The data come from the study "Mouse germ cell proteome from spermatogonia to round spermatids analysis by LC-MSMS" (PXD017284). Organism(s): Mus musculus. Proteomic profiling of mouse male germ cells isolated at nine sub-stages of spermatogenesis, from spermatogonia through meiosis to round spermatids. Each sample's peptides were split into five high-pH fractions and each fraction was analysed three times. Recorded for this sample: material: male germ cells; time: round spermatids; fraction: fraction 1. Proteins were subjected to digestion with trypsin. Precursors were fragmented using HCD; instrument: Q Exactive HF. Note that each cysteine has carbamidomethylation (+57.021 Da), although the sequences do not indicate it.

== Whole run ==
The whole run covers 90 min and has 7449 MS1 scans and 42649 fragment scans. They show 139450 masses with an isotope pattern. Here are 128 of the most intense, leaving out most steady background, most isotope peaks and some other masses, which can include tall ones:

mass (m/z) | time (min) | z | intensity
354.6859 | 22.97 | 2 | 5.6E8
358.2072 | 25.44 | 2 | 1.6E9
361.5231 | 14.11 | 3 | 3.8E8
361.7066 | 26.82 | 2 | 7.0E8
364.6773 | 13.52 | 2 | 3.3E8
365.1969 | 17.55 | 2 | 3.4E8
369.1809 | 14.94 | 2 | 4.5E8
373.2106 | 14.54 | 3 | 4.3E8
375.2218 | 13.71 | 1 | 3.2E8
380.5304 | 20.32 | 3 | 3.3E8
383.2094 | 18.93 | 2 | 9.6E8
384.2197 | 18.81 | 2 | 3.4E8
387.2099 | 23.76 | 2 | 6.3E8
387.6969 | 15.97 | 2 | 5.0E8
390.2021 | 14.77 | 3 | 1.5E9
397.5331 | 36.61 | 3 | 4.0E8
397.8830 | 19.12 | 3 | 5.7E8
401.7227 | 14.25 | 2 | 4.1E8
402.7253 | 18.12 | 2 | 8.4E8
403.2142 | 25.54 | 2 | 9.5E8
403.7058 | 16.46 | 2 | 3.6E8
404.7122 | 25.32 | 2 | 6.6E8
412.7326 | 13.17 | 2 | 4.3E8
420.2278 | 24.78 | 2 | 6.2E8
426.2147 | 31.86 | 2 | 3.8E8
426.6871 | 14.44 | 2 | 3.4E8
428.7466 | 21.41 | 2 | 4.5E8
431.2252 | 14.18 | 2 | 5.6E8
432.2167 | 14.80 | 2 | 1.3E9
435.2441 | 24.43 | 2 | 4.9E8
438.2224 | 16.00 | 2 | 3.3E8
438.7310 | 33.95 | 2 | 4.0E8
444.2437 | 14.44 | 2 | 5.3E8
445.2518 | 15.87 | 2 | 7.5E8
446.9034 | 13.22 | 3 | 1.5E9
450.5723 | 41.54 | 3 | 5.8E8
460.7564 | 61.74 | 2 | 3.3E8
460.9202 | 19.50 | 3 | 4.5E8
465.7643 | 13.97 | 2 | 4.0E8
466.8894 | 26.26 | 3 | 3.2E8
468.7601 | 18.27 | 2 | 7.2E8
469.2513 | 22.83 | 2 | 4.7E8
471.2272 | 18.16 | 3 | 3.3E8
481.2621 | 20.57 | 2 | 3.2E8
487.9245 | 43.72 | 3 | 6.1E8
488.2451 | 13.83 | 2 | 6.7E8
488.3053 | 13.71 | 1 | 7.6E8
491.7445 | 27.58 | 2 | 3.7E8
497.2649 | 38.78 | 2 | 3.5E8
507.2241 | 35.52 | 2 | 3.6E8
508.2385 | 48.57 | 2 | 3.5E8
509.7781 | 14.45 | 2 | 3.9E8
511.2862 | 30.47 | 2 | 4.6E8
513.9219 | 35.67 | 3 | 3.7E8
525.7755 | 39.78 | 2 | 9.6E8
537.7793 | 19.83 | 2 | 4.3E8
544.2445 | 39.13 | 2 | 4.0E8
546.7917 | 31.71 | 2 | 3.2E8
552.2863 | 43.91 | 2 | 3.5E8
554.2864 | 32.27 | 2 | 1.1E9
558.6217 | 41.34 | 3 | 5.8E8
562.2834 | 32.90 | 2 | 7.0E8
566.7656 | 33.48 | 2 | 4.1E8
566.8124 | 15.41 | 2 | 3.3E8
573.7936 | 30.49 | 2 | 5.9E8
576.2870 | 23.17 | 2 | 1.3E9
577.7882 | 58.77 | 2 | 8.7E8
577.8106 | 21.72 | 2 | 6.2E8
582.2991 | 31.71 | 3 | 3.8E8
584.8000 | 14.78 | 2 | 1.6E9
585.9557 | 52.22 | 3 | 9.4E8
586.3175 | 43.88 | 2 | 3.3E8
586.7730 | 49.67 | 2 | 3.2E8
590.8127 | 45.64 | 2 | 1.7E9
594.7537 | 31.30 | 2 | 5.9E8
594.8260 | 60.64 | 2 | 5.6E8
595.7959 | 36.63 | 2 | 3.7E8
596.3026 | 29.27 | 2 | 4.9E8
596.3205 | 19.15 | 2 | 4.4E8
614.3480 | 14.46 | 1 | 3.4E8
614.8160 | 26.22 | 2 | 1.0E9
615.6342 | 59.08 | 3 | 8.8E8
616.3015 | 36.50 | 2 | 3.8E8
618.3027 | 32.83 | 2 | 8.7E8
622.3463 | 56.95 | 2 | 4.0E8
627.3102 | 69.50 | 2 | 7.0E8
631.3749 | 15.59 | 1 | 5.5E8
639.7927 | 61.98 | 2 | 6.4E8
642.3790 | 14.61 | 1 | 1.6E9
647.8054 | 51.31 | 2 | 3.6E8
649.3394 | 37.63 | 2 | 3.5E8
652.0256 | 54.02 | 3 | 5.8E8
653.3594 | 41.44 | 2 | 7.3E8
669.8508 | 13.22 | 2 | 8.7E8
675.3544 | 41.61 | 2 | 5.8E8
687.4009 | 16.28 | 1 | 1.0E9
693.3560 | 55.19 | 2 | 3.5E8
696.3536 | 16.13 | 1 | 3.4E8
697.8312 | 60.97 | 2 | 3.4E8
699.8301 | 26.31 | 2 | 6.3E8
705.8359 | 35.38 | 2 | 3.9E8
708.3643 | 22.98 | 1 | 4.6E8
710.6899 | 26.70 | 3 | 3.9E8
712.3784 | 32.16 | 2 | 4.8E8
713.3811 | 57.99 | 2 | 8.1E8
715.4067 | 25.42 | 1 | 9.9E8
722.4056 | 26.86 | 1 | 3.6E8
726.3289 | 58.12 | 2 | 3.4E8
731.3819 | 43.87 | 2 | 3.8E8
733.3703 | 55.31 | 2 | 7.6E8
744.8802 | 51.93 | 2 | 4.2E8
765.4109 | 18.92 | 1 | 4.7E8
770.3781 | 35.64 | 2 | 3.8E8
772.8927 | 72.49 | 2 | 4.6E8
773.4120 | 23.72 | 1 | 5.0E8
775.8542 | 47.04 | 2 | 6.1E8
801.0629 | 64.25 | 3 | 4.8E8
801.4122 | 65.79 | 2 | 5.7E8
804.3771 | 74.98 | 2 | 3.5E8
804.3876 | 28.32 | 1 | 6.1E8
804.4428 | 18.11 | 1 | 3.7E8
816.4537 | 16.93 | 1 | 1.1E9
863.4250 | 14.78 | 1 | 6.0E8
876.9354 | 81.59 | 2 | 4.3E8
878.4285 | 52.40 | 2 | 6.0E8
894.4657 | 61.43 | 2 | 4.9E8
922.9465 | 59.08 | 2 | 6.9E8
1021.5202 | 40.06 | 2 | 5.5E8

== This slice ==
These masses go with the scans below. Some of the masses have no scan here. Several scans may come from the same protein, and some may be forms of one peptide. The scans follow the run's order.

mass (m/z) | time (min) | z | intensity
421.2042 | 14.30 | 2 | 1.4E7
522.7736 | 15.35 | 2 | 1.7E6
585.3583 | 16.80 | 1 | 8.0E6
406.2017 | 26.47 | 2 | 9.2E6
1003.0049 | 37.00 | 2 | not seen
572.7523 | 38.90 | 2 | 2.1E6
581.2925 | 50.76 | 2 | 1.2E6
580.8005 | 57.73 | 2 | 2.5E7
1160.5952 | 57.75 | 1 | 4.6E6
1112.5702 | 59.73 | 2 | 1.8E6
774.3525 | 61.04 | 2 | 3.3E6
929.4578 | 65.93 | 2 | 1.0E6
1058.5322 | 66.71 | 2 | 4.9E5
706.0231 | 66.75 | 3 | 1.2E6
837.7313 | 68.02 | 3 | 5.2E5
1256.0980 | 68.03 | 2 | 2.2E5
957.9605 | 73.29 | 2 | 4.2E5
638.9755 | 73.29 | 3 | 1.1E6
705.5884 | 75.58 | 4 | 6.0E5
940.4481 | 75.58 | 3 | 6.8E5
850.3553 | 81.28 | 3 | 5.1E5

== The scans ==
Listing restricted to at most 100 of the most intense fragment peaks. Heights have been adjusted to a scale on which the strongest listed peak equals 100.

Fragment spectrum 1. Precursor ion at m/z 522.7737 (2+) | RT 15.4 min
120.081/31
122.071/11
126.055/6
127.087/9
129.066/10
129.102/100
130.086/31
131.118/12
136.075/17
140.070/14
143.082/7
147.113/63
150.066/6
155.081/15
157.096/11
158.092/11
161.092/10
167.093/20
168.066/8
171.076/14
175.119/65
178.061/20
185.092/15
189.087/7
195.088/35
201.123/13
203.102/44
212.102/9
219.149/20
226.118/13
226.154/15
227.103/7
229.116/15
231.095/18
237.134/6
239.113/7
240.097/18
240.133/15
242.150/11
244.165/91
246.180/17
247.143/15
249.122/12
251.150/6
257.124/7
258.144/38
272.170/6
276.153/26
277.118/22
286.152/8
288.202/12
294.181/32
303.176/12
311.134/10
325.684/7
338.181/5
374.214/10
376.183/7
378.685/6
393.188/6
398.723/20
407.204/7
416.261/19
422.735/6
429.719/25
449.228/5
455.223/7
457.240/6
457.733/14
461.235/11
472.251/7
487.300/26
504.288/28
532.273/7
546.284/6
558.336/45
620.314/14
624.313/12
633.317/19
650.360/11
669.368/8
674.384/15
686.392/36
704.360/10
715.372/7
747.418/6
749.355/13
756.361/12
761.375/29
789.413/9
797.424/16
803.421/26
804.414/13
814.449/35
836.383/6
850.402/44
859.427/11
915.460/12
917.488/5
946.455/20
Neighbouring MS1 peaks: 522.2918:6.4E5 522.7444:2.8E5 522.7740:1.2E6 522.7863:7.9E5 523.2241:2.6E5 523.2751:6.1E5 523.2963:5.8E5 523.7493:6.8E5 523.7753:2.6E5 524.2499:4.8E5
Candidates:
1. TEQQAALQR	0.99
Annotation: y1-NH3 = 158.092; y1 = 175.119; a2 = 203.102; b2 = 231.095; y2-NH3 = 286.152; y2 = 303.176; y3 = 416.261; y8++ = 472.251; y4 = 487.300; y5 = 558.336; y6-NH3 = 669.368; y6 = 686.392; y7-NH3 = 797.424; y7 = 814.449
Probable second peptide in the scan: MGPGATAGGAEK/2 at m/z 523.75, with y1 = 147.113; y2 = 276.153; y5 = 461.235; y6 = 532.273; y7 = 633.317; y8 = 704.360; y9 = 761.375

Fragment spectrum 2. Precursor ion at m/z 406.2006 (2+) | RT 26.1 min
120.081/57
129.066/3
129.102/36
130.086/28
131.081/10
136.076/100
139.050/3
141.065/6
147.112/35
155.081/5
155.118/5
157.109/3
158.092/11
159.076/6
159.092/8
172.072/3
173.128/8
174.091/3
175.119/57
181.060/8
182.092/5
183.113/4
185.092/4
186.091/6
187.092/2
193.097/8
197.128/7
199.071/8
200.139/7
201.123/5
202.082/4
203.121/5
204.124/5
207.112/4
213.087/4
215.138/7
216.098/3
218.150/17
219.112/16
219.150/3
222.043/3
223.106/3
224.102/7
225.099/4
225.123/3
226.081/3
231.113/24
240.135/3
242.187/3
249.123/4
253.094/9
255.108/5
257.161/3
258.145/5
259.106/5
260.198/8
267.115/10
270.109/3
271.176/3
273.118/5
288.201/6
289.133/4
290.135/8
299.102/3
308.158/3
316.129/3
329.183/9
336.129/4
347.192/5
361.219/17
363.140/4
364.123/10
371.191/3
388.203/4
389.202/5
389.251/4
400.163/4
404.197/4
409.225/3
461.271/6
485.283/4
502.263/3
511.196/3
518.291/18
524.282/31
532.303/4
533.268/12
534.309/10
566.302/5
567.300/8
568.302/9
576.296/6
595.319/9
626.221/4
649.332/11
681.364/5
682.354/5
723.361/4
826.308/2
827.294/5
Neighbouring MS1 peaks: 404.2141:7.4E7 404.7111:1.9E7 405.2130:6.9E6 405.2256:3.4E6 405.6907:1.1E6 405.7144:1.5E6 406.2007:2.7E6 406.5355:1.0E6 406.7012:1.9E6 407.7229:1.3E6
Candidates:
1. [Acetyl]-SSAYSVR	0.99
Annotation: Y immonium = 136.076; y1-H2O = 157.109; y1-NH3 = 158.092; y1 = 175.119; b2-H2O = 199.071; y2-NH3 = 257.161; b3-H2O = 270.109; y3 = 361.219; y4 = 524.282; y5 = 595.319; y6 = 682.354

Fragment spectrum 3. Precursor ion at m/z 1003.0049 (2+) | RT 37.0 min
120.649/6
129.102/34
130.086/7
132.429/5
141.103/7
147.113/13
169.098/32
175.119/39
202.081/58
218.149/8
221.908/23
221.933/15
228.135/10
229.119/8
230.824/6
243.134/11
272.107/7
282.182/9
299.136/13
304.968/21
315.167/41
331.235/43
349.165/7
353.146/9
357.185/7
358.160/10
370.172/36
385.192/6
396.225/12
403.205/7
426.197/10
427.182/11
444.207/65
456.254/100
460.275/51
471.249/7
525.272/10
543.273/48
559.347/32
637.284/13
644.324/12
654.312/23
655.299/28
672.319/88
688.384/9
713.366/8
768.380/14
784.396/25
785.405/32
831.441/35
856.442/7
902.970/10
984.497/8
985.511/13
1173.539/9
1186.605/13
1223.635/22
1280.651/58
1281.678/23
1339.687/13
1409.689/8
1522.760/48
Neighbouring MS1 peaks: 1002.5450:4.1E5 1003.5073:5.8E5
Candidates:
1. SNPAINQGPQTIAQEPPSR	0.99
Annotation: y1 = 175.119; b2 = 202.081; int PAI = 282.182; b3 = 299.136; b4-NH3 = 353.146; b4 = 370.172; int NPAI = 396.225; int AQEP = 426.197; y4 = 456.254; y6 = 713.366; y7 = 784.396; y11 = 1223.635; y12 = 1280.651; y14 = 1522.760

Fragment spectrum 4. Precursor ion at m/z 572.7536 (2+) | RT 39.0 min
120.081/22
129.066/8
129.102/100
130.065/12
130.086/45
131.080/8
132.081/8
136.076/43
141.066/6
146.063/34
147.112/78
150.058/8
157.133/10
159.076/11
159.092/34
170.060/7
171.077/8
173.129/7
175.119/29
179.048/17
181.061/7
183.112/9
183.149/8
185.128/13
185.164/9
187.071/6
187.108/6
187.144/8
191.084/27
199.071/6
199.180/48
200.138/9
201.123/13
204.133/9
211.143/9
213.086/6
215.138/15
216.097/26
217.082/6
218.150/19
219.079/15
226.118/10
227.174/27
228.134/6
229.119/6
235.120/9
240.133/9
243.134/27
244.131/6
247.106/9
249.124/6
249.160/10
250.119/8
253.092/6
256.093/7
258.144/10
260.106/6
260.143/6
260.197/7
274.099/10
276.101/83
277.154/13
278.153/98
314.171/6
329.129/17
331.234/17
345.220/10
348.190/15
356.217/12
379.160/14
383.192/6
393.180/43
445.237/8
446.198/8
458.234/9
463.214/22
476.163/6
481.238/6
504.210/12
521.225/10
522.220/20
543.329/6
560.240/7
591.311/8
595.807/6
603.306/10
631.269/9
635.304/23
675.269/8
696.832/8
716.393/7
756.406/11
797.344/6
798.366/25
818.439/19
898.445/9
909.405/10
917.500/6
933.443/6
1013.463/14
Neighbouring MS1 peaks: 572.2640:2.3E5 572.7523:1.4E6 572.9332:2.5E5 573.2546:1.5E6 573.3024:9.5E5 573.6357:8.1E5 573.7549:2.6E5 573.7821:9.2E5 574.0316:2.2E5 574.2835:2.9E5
Candidates:
1. MSQYLEN[Deamidated]MK	0.99
Annotation: y1-H2O = 129.102; y1-NH3 = 130.086; Y immonium = 136.076; y1 = 147.112; a2 = 191.084; b2 = 219.079; y2-H2O = 260.143; y2 = 278.153; b3-H2O = 329.129; int SQY = 379.160; y3 = 393.180; y4-H2O = 504.210; int YLEN[Deamidated] = 521.225; y4 = 522.220; y5 = 635.304; y6 = 798.366; y7-NH3 = 909.405; y8 = 1013.463

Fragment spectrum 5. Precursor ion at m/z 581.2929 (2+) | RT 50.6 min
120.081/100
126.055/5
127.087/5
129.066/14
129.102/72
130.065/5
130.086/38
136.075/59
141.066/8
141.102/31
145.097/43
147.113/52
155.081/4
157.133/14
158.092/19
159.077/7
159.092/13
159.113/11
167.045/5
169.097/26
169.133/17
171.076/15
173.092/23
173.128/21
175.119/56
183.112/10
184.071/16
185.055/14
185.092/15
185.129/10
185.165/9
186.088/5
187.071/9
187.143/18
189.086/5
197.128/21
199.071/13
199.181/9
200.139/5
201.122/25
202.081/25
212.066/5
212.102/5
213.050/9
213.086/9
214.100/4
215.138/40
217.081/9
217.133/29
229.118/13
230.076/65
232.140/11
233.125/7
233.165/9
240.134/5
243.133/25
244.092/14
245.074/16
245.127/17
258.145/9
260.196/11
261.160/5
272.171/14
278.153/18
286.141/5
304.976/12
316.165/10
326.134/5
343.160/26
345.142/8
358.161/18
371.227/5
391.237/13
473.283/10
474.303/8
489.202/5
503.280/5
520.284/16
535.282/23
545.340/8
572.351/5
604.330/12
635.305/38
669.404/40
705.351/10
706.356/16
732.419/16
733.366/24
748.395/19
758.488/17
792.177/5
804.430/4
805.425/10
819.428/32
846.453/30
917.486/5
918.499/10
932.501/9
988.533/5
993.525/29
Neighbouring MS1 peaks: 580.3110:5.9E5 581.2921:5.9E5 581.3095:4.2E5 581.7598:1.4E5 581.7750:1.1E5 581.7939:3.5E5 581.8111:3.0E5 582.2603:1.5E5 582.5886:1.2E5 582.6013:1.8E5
Candidates:
1. NDIAIN[Deamidated]ELMK	0.99
Annotation: y1-H2O = 129.102; y1-NH3 = 130.086; y1 = 147.113; a2 = 202.081; b2-H2O = 212.066; b2-NH3 = 213.050; b2 = 230.076; y2 = 278.153; b3-NH3 = 326.134; b3 = 343.160; int IN[Deamidated]E = 358.161; y3 = 391.237; int N[Deamidated]ELM = 489.202; y4 = 520.284; y5 = 635.305; y6 = 748.395; y7 = 819.428

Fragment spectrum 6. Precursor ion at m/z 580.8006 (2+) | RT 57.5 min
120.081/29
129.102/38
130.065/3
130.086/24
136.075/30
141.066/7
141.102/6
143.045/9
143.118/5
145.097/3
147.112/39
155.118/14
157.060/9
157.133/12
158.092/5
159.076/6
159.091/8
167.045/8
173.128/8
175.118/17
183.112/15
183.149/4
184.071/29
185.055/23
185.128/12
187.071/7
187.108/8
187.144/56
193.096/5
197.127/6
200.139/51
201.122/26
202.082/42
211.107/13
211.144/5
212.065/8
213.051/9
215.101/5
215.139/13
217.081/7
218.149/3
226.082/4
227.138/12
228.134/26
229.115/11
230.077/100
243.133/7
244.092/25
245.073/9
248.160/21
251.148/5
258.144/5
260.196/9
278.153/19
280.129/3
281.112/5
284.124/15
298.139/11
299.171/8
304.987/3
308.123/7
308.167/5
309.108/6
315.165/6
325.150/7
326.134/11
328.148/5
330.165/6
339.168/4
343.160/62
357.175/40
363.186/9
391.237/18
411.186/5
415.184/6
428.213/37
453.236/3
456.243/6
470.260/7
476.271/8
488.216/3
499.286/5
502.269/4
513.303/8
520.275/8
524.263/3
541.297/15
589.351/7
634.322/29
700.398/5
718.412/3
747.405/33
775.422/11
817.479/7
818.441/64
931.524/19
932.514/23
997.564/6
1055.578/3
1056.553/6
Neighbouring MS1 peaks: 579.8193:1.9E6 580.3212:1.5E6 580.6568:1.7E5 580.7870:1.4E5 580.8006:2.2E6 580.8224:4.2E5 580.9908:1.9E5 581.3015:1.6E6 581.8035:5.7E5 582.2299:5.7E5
Relative to scan 5, this peptide measures about 0.98 Da lighter. The peaks in common include that scan's b2, b3, y1, y2, y3 and y4. Moved by the same mass: that scan's y5 to 634.322, y6 to 747.405, y7 to 818.441.
Candidates:
1. NDIAINELMK	0.99
Annotation: y1-H2O = 129.102; y1-NH3 = 130.086; y1 = 147.112; a2 = 202.082; b2-H2O = 212.065; b2-NH3 = 213.051; b2 = 230.077; y2 = 278.153; int AIN = 299.171; a3 = 315.165; b3-H2O = 325.150; b3-NH3 = 326.134; int INE-H2O = 339.168; b3 = 343.160; int INE = 357.175; y3 = 391.237; int AINE = 428.213; int INEL = 470.260; int NELM = 488.216; y4-H2O = 502.269; y4 = 520.275; y5 = 634.322; y6 = 747.405; y7 = 818.441; y8 = 931.524

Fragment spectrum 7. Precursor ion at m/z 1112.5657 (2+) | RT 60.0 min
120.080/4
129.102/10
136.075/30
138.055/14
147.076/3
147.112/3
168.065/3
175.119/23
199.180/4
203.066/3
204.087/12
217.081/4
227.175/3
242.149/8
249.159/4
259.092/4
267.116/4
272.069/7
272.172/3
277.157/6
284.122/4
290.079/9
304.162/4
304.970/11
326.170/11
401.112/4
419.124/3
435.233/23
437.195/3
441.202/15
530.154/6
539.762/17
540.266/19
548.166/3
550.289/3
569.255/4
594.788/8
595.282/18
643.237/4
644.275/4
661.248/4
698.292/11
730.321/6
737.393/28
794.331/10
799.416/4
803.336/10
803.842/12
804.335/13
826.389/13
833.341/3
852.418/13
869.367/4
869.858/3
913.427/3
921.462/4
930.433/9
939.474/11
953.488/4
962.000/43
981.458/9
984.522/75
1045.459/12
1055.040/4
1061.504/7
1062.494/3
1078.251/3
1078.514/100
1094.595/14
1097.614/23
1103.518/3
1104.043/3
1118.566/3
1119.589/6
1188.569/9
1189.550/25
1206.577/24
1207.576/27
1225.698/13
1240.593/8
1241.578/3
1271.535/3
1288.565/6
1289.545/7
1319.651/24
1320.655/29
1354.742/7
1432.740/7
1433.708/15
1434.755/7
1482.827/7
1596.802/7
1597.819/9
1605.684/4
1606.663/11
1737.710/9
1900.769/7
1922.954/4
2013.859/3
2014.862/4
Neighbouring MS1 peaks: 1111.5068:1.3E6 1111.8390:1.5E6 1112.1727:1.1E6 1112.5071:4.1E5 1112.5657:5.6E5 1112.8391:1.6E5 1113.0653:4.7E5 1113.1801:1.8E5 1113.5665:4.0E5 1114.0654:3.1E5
Candidates:
1. DSVPLDDQEKLPFTVVHER	0.99
Annotation: F immonium = 120.080; y1 = 175.119; b2 = 203.066; b3-H2O = 284.122; y2 = 304.162; int PLD = 326.170; int PLDDQ = 569.255; int PLDDQE = 698.292; y13++ = 799.416; y16-NH3++ = 953.488; y16++ = 962.000; y8 = 984.522; y18++ = 1055.040; y9 = 1097.614; precursor-NH3++ = 1104.043; y10 = 1225.698; b11 = 1240.593; b12-H2O = 1319.651; b12-H2O isotope = 1320.655; y11 = 1354.742; y13 = 1597.819

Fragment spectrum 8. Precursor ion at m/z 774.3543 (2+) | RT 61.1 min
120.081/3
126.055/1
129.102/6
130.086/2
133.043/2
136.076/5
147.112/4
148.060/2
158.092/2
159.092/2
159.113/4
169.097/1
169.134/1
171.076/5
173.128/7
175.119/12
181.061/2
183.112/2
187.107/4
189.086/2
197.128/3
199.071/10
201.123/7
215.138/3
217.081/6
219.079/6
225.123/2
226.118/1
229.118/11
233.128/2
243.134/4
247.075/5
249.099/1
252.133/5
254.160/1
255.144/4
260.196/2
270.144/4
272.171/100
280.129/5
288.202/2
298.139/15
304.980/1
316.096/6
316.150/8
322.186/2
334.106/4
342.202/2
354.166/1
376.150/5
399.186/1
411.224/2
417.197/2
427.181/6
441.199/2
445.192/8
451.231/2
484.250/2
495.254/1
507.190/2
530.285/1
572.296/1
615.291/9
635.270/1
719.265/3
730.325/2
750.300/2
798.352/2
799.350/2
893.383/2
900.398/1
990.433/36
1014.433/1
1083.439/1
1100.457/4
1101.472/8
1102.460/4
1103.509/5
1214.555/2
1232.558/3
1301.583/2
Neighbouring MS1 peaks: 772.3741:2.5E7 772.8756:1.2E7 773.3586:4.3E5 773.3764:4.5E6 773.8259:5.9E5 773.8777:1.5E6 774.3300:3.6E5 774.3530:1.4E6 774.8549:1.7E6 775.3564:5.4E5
Candidates:
1. ESVELPYDMPDPR	0.99
Annotation: Y immonium = 136.076; y1-NH3 = 158.092; int SV-CO = 159.113; int SV-H2O = 169.097; y1 = 175.119; int SV = 187.107; a2 = 189.086; b2-H2O = 199.071; int VE-CO = 201.123; int EL-CO = 215.138; b2 = 217.081; int DM-CO = 219.079; int EL-H2O = 225.123; int VE = 229.118; int EL = 243.134; int DM = 247.075; y2-H2O = 254.160; y2-NH3 = 255.144; y2 = 272.171; b3-H2O = 298.139; b3 = 316.150; int VEL = 342.202; int PYD = 376.150; a4 = 417.197; b4-H2O = 427.181; b4 = 445.192; y4 = 484.250; int PYDM = 507.190; y5 = 615.291; int PYDMPD = 719.265; y7 = 893.383; y8 = 990.433; y9 = 1103.509; y10-H2O = 1214.555; y10 = 1232.558

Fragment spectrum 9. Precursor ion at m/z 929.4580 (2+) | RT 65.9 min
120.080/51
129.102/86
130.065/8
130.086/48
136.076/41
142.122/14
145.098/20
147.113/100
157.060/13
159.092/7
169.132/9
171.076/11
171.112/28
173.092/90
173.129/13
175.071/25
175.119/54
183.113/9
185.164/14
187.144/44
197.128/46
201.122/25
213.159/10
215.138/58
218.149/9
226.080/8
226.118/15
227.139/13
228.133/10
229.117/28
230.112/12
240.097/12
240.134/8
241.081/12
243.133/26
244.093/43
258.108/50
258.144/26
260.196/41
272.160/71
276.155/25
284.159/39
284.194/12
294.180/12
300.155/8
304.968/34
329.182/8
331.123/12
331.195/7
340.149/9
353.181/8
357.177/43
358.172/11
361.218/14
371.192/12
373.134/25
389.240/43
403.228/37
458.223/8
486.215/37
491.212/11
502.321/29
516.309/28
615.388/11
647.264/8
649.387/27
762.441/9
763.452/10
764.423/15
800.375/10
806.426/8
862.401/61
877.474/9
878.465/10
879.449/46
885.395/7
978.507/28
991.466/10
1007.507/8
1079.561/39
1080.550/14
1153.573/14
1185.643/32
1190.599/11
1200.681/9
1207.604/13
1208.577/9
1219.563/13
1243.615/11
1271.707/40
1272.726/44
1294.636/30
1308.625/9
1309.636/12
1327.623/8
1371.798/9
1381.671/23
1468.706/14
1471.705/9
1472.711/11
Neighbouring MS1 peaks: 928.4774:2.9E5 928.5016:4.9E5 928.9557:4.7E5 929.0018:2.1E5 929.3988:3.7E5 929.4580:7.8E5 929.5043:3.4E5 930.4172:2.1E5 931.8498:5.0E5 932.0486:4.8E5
Candidates:
1. LTSSSSSQTVDDFLLEK with an M+1 precursor	0.99
Annotation: F immonium = 120.080; y1-H2O = 129.102; y1-NH3 = 130.086; y1 = 147.113; a2 = 187.144; b2-H2O = 197.128; b2 = 215.138; y2-H2O = 258.144; y2 = 276.155; b3-H2O = 284.159; int QTV = 329.182; b4-H2O = 371.192; y3 = 389.240; b5-H2O = 458.223; int DDFL = 491.212; y4 = 502.321; y5 = 649.387; y6 = 764.423; y7 = 879.449; y8 = 978.507; y9 = 1079.561; y10-NH3 = 1190.599; y10 = 1207.604; y11 = 1294.636; y12 = 1381.671; b14 = 1468.706

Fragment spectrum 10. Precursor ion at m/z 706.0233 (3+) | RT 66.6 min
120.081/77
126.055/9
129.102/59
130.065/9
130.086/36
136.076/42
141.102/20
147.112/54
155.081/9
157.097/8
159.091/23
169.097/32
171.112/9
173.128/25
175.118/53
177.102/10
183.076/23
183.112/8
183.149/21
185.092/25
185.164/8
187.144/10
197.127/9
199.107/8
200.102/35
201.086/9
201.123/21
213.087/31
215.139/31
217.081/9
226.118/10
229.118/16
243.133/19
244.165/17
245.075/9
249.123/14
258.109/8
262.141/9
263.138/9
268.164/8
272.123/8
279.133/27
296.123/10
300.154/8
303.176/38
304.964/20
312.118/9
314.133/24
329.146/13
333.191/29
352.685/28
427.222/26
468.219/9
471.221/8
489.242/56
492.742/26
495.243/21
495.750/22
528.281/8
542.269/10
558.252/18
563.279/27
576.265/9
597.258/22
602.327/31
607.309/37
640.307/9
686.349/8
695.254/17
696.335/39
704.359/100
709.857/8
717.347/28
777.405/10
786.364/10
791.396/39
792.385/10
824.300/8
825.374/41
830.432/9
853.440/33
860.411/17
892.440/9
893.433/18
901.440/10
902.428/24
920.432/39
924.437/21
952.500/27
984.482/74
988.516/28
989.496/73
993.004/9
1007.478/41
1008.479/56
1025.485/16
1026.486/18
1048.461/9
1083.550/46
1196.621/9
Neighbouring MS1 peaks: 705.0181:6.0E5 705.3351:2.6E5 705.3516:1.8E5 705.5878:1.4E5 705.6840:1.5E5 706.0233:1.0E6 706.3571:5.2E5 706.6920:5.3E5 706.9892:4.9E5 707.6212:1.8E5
Candidates:
1. MPLIREEDVIESPPTFDK	0.99
Annotation: F immonium = 120.081; y1-H2O = 129.102; y1-NH3 = 130.086; y1 = 147.112; y2 = 262.141; int ESP-H2O = 296.123; int ESP = 314.133; y6++ = 352.685; b8++ = 492.742; b9++ = 542.269; int PPTFD = 558.252; y5 = 607.309; y6-H2O = 686.349; y6 = 704.359; y7 = 791.396; y8-H2O = 902.428; y8 = 920.432; b8 = 984.482; y17++ = 993.004; b9 = 1083.550; b10 = 1196.621

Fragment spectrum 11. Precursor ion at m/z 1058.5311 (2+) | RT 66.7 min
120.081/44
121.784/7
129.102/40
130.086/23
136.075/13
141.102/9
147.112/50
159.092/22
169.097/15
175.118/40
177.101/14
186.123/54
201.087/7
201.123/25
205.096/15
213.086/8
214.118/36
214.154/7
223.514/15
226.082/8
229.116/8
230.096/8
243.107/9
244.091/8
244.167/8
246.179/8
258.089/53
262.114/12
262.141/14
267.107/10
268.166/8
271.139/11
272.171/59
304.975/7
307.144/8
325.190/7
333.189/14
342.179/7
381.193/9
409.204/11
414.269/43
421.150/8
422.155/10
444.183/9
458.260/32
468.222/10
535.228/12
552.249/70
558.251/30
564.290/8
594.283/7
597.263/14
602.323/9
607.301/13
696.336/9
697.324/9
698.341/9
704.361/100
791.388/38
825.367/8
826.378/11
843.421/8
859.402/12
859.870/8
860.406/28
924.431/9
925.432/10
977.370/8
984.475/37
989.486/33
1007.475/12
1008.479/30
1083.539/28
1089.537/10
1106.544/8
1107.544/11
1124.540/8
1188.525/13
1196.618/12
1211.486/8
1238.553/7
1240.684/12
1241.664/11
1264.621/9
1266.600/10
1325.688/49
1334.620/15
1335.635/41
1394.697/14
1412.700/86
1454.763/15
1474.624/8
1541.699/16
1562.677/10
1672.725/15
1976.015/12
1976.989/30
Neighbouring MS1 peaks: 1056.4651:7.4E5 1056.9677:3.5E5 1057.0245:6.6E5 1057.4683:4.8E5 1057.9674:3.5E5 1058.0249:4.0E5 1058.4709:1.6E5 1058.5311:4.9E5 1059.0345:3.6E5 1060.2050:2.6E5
Same neutral mass as scan 10, at another charge and at about the same time. Shared peaks include that scan's b8, b9, b10, y1, y2, y5, y6 and y7.
Candidates:
1. MPLIREEDVIESPPTFDK	0.99
Annotation: F immonium = 120.081; y1-H2O = 129.102; y1-NH3 = 130.086; y1 = 147.112; y2 = 262.141; b3 = 342.179; y3 = 409.204; int PPTFD = 558.251; y5 = 607.301; b12-NH3++ = 698.341; y6 = 704.361; y7 = 791.388; b8 = 984.475; b9 = 1083.539; b10 = 1196.618; b11 = 1325.688; b12-H2O = 1394.697; b12 = 1412.700

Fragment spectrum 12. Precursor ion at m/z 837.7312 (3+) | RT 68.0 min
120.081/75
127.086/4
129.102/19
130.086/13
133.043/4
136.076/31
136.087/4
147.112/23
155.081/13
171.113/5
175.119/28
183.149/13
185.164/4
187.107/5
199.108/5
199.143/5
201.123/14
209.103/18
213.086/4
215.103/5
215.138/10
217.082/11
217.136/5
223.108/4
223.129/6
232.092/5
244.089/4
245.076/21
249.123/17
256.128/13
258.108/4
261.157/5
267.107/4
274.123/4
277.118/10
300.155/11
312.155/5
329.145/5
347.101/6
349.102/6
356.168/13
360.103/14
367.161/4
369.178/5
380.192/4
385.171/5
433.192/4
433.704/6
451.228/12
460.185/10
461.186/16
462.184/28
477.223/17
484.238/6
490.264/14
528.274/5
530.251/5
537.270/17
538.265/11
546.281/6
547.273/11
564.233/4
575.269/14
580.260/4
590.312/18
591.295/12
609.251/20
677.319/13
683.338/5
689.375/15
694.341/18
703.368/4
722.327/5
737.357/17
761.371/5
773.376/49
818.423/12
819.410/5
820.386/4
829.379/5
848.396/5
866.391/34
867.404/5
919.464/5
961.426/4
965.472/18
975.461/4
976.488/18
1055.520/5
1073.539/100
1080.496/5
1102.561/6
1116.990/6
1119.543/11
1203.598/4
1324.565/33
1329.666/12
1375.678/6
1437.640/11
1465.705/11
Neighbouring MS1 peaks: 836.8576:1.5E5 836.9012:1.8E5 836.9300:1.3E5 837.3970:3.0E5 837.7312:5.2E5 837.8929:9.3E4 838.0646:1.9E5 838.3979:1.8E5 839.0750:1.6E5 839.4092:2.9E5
Candidates:
1. HELASAQEVDEDLPGTEVLGNMR with an M+1 precursor	0.99
Annotation: y1 = 175.119; int PGT = 256.128; b2 = 267.107; int AQE = 329.145; int DED = 360.103; b7++ = 369.178; b3 = 380.192; int PGTE = 385.171; b8++ = 433.704; b4 = 451.228; y4 = 477.223; int PGTEV = 484.238; y10-H2O++ = 528.274; y10++ = 537.270; b5 = 538.265; y5 = 590.312; b6-H2O = 591.295; y6 = 689.375; b7 = 737.357; y14++ = 773.376; y7 = 818.423; b8-H2O = 848.396; b8 = 866.391; y8 = 919.464; b9 = 965.472; y9 = 976.488; y10-H2O = 1055.520; y10 = 1073.539; b10 = 1080.496; b12 = 1324.565; b13 = 1437.640

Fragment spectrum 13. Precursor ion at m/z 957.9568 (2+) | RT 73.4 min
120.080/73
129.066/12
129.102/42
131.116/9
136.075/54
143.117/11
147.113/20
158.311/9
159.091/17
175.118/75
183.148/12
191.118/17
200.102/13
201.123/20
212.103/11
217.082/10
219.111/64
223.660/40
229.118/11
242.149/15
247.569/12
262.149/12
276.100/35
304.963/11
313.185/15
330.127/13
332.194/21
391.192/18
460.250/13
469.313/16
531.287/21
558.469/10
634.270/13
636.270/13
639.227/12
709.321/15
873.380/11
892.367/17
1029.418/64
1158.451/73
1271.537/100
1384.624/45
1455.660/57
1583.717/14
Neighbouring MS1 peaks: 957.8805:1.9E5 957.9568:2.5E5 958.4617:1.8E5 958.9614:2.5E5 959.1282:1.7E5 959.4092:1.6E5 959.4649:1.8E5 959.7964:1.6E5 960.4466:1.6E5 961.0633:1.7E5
Candidates:
1. AFLQAILEHEEQDESR	0.99
Annotation: F immonium = 120.080; y1 = 175.118; a2 = 191.118; int QA = 200.102; int ES = 217.082; b2 = 219.111; int LQ = 242.149; y2 = 262.149; int LQA = 313.185; b3 = 332.194; y3 = 391.192; b4 = 460.250; b5 = 531.287; y5 = 634.270; y10++ = 636.270; y7 = 892.367; y8 = 1029.418; y9 = 1158.451; y10 = 1271.537; y11 = 1384.624; y12 = 1455.660; y13 = 1583.717

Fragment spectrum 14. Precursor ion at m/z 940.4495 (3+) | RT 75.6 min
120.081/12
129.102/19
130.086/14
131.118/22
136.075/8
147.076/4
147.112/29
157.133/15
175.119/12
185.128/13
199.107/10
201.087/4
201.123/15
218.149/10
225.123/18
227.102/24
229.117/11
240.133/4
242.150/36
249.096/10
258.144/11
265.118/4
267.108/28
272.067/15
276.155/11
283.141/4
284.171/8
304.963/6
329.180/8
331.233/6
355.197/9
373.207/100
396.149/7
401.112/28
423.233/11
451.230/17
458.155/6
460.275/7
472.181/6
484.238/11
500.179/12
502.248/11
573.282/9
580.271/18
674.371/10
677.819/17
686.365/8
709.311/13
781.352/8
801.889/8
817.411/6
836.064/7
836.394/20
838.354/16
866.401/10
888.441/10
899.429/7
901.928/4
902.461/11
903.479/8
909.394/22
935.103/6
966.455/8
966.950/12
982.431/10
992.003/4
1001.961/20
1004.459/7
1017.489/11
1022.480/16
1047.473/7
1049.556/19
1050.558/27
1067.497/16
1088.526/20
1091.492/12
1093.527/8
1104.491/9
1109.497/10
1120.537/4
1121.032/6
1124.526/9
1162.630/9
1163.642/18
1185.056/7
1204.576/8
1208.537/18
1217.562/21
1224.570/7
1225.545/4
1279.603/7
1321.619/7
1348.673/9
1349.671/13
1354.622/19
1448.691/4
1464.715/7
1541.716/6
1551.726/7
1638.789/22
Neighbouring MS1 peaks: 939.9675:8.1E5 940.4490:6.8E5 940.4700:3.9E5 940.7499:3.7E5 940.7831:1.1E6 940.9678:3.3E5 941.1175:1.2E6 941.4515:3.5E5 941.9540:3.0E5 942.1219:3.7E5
Candidates:
1. ALEHEEEALSLGSVHEAEAMLAEPEK	0.99
Annotation: y1-H2O = 129.102; y1-NH3 = 130.086; y1 = 147.112; a2 = 157.133; b2 = 185.128; int EP-CO = 199.107; int EA = 201.087; int LS = 201.123; int EP = 227.102; int EH-H2O = 249.096; y2-H2O = 258.144; int EH = 267.108; y2 = 276.155; y3-H2O = 355.197; y3 = 373.207; int EHE = 396.149; a4 = 423.233; b4 = 451.230; y4-H2O = 484.238; y4 = 502.248; y5 = 573.282; b5 = 580.271; y12++ = 677.819; y6 = 686.365; b6 = 709.311; b15++ = 801.889; y7 = 817.411; y23+++ = 836.064; y23+++ isotope = 836.394; b7 = 838.354; b16++ = 866.401; y8 = 888.441; y17++ = 899.429; b17++ = 901.928; b8 = 909.394; b18++ = 966.455; b18++ isotope = 966.950; b19++ = 1001.961; b9-H2O = 1004.459; y9 = 1017.489; b9 = 1022.480; b20++ = 1067.497; y10 = 1088.526; b10-H2O = 1091.492; b10 = 1109.497; y21++ = 1120.537; y21++ isotope = 1121.032; y22++ = 1185.056; b11-H2O = 1204.576; y11 = 1217.562; b12 = 1279.603; y12 = 1354.622

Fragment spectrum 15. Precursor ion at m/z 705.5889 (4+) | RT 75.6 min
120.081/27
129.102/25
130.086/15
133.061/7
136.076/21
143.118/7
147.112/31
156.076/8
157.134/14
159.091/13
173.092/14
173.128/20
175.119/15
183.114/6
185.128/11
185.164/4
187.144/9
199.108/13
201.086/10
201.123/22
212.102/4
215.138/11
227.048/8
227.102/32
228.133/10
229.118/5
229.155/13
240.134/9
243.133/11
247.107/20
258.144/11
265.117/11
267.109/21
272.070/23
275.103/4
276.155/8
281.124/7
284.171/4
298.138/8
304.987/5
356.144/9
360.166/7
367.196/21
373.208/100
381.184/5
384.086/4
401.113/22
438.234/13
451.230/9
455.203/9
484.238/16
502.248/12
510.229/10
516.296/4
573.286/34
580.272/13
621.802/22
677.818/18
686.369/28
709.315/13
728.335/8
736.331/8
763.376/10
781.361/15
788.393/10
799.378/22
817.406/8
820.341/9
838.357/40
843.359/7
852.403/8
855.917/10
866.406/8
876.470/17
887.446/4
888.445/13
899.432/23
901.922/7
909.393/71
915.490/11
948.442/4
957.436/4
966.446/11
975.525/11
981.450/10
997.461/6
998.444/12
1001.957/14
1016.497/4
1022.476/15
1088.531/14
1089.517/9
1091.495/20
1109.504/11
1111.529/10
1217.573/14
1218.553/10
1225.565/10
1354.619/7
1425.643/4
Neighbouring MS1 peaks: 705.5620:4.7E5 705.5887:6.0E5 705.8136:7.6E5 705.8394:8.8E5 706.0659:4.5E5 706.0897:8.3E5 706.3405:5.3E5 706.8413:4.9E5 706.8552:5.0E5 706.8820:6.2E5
Same neutral mass as scan 14, at another charge and at about the same time. Shared peaks include that scan's y6, y7, y8, y10, y11, y12, y12++ and y17++.
Candidates:
1. ALEHEEEALSLGSVHEAEAMLAEPEK	0.99
Annotation: y1-H2O = 129.102; y1-NH3 = 130.086; y1 = 147.112; a2 = 157.134; int EA-CO = 173.092; int LS-CO = 173.128; int LS-H2O = 183.114; b2 = 185.128; int EP-CO = 199.108; int EA = 201.086; int LS = 201.123; int LE-CO = 215.138; int EP = 227.102; int LE = 243.133; y2-H2O = 258.144; int EH = 267.109; y2 = 276.155; int AEP = 298.138; int EPE = 356.144; y3 = 373.208; b4 = 451.230; b8++ = 455.203; y4-H2O = 484.238; y4 = 502.248; y5 = 573.286; b5 = 580.272; y12++ = 677.818; y6 = 686.369; b6 = 709.315; y15++ = 799.378; y7 = 817.406; b7-H2O = 820.341; b7 = 838.357; y16++ = 855.917; b16++ = 866.406; y8 = 888.445; y17++ = 899.432; b17++ = 901.922; b8 = 909.393; b18-H2O++ = 957.436; b18++ = 966.446; b19++ = 1001.957; b9 = 1022.476; y10 = 1088.531; b10-H2O = 1091.495; b10 = 1109.504; y21-H2O++ = 1111.529; y11 = 1217.573; y12 = 1354.619

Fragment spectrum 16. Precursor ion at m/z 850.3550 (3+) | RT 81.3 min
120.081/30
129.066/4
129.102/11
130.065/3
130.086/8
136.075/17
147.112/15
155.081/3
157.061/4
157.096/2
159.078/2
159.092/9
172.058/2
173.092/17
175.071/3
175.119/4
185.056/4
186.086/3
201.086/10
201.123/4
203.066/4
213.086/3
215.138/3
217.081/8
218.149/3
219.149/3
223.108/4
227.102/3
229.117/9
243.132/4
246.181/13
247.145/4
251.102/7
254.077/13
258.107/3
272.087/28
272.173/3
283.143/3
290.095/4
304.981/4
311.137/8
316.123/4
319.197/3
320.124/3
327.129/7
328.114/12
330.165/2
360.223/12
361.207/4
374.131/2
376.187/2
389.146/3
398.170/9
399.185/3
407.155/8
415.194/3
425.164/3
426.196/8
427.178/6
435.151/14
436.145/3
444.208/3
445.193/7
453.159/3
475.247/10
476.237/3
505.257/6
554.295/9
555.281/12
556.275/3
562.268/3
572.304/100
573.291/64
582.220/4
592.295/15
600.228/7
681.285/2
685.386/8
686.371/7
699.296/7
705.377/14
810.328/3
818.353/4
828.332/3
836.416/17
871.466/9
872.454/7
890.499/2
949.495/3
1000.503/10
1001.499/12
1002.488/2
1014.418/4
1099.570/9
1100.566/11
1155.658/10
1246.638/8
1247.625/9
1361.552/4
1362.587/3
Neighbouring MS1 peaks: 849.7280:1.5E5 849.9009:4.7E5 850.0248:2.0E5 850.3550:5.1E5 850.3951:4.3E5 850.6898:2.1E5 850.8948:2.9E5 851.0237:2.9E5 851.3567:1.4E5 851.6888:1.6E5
Candidates: unknown

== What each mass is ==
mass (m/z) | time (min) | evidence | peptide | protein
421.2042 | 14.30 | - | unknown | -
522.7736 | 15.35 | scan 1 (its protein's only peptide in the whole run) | TEQQAALQR | Cep164 (rests on one peptide)
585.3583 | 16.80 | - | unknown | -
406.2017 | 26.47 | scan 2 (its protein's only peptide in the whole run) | [Acetyl]-SSAYSVR | Tmem18 (rests on one peptide)
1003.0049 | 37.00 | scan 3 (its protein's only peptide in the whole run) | SNPAINQGPQTIAQEPPSR | NG8 (rests on one peptide)
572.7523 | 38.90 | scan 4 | MSQYLEN[Deamidated]MK | Cyb5r3
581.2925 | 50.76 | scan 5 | NDIAIN[Deamidated]ELMK | Psmd7
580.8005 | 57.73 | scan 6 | NDIAINELMK | Psmd7
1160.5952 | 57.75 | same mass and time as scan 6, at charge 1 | NDIAINELMK | Psmd7
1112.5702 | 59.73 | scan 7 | DSVPLDDQEKLPFTVVHER | Pigs
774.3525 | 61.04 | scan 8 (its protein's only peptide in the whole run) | ESVELPYDMPDPR | Lkaaear1 (rests on one peptide)
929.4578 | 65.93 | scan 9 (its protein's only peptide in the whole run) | LTSSSSSQTVDDFLLEK with an M+1 precursor | Cep164 (rests on one peptide)
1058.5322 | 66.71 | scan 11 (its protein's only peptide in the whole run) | MPLIREEDVIESPPTFDK | Catip (rests on one peptide)
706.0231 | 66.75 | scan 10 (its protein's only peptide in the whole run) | MPLIREEDVIESPPTFDK | Catip (rests on one peptide)
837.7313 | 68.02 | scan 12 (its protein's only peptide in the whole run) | HELASAQEVDEDLPGTEVLGNMR with an M+1 precursor | Cep164 (rests on one peptide)
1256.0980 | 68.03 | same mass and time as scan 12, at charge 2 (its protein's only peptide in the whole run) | HELASAQEVDEDLPGTEVLGNMR with an M+1 precursor | Cep164 (rests on one peptide)
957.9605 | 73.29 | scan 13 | AFLQAILEHEEQDESR | a variant or close relative of Smarca4
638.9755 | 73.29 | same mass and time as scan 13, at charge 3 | AFLQAILEHEEQDESR | a variant or close relative of Smarca4
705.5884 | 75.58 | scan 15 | ALEHEEEALSLGSVHEAEAMLAEPEK | Pigs
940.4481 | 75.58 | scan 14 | ALEHEEEALSLGSVHEAEAMLAEPEK | Pigs
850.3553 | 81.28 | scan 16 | unknown | -

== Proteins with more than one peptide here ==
- Scans 1, 9 and 12: 3 peptides of Centrosomal protein of 164 kDa (Cep164, Q5DU05). These scans cover residues 677-685, 1127-1149 and 1326-1342 of its 1446 residues.
- Scans 7, 14 and 15: 2 peptides of GPI-anchor transamidase component PIGS (Pigs, Q6PD26). These scans cover residues 72-90 and 111-136 of its 555 residues.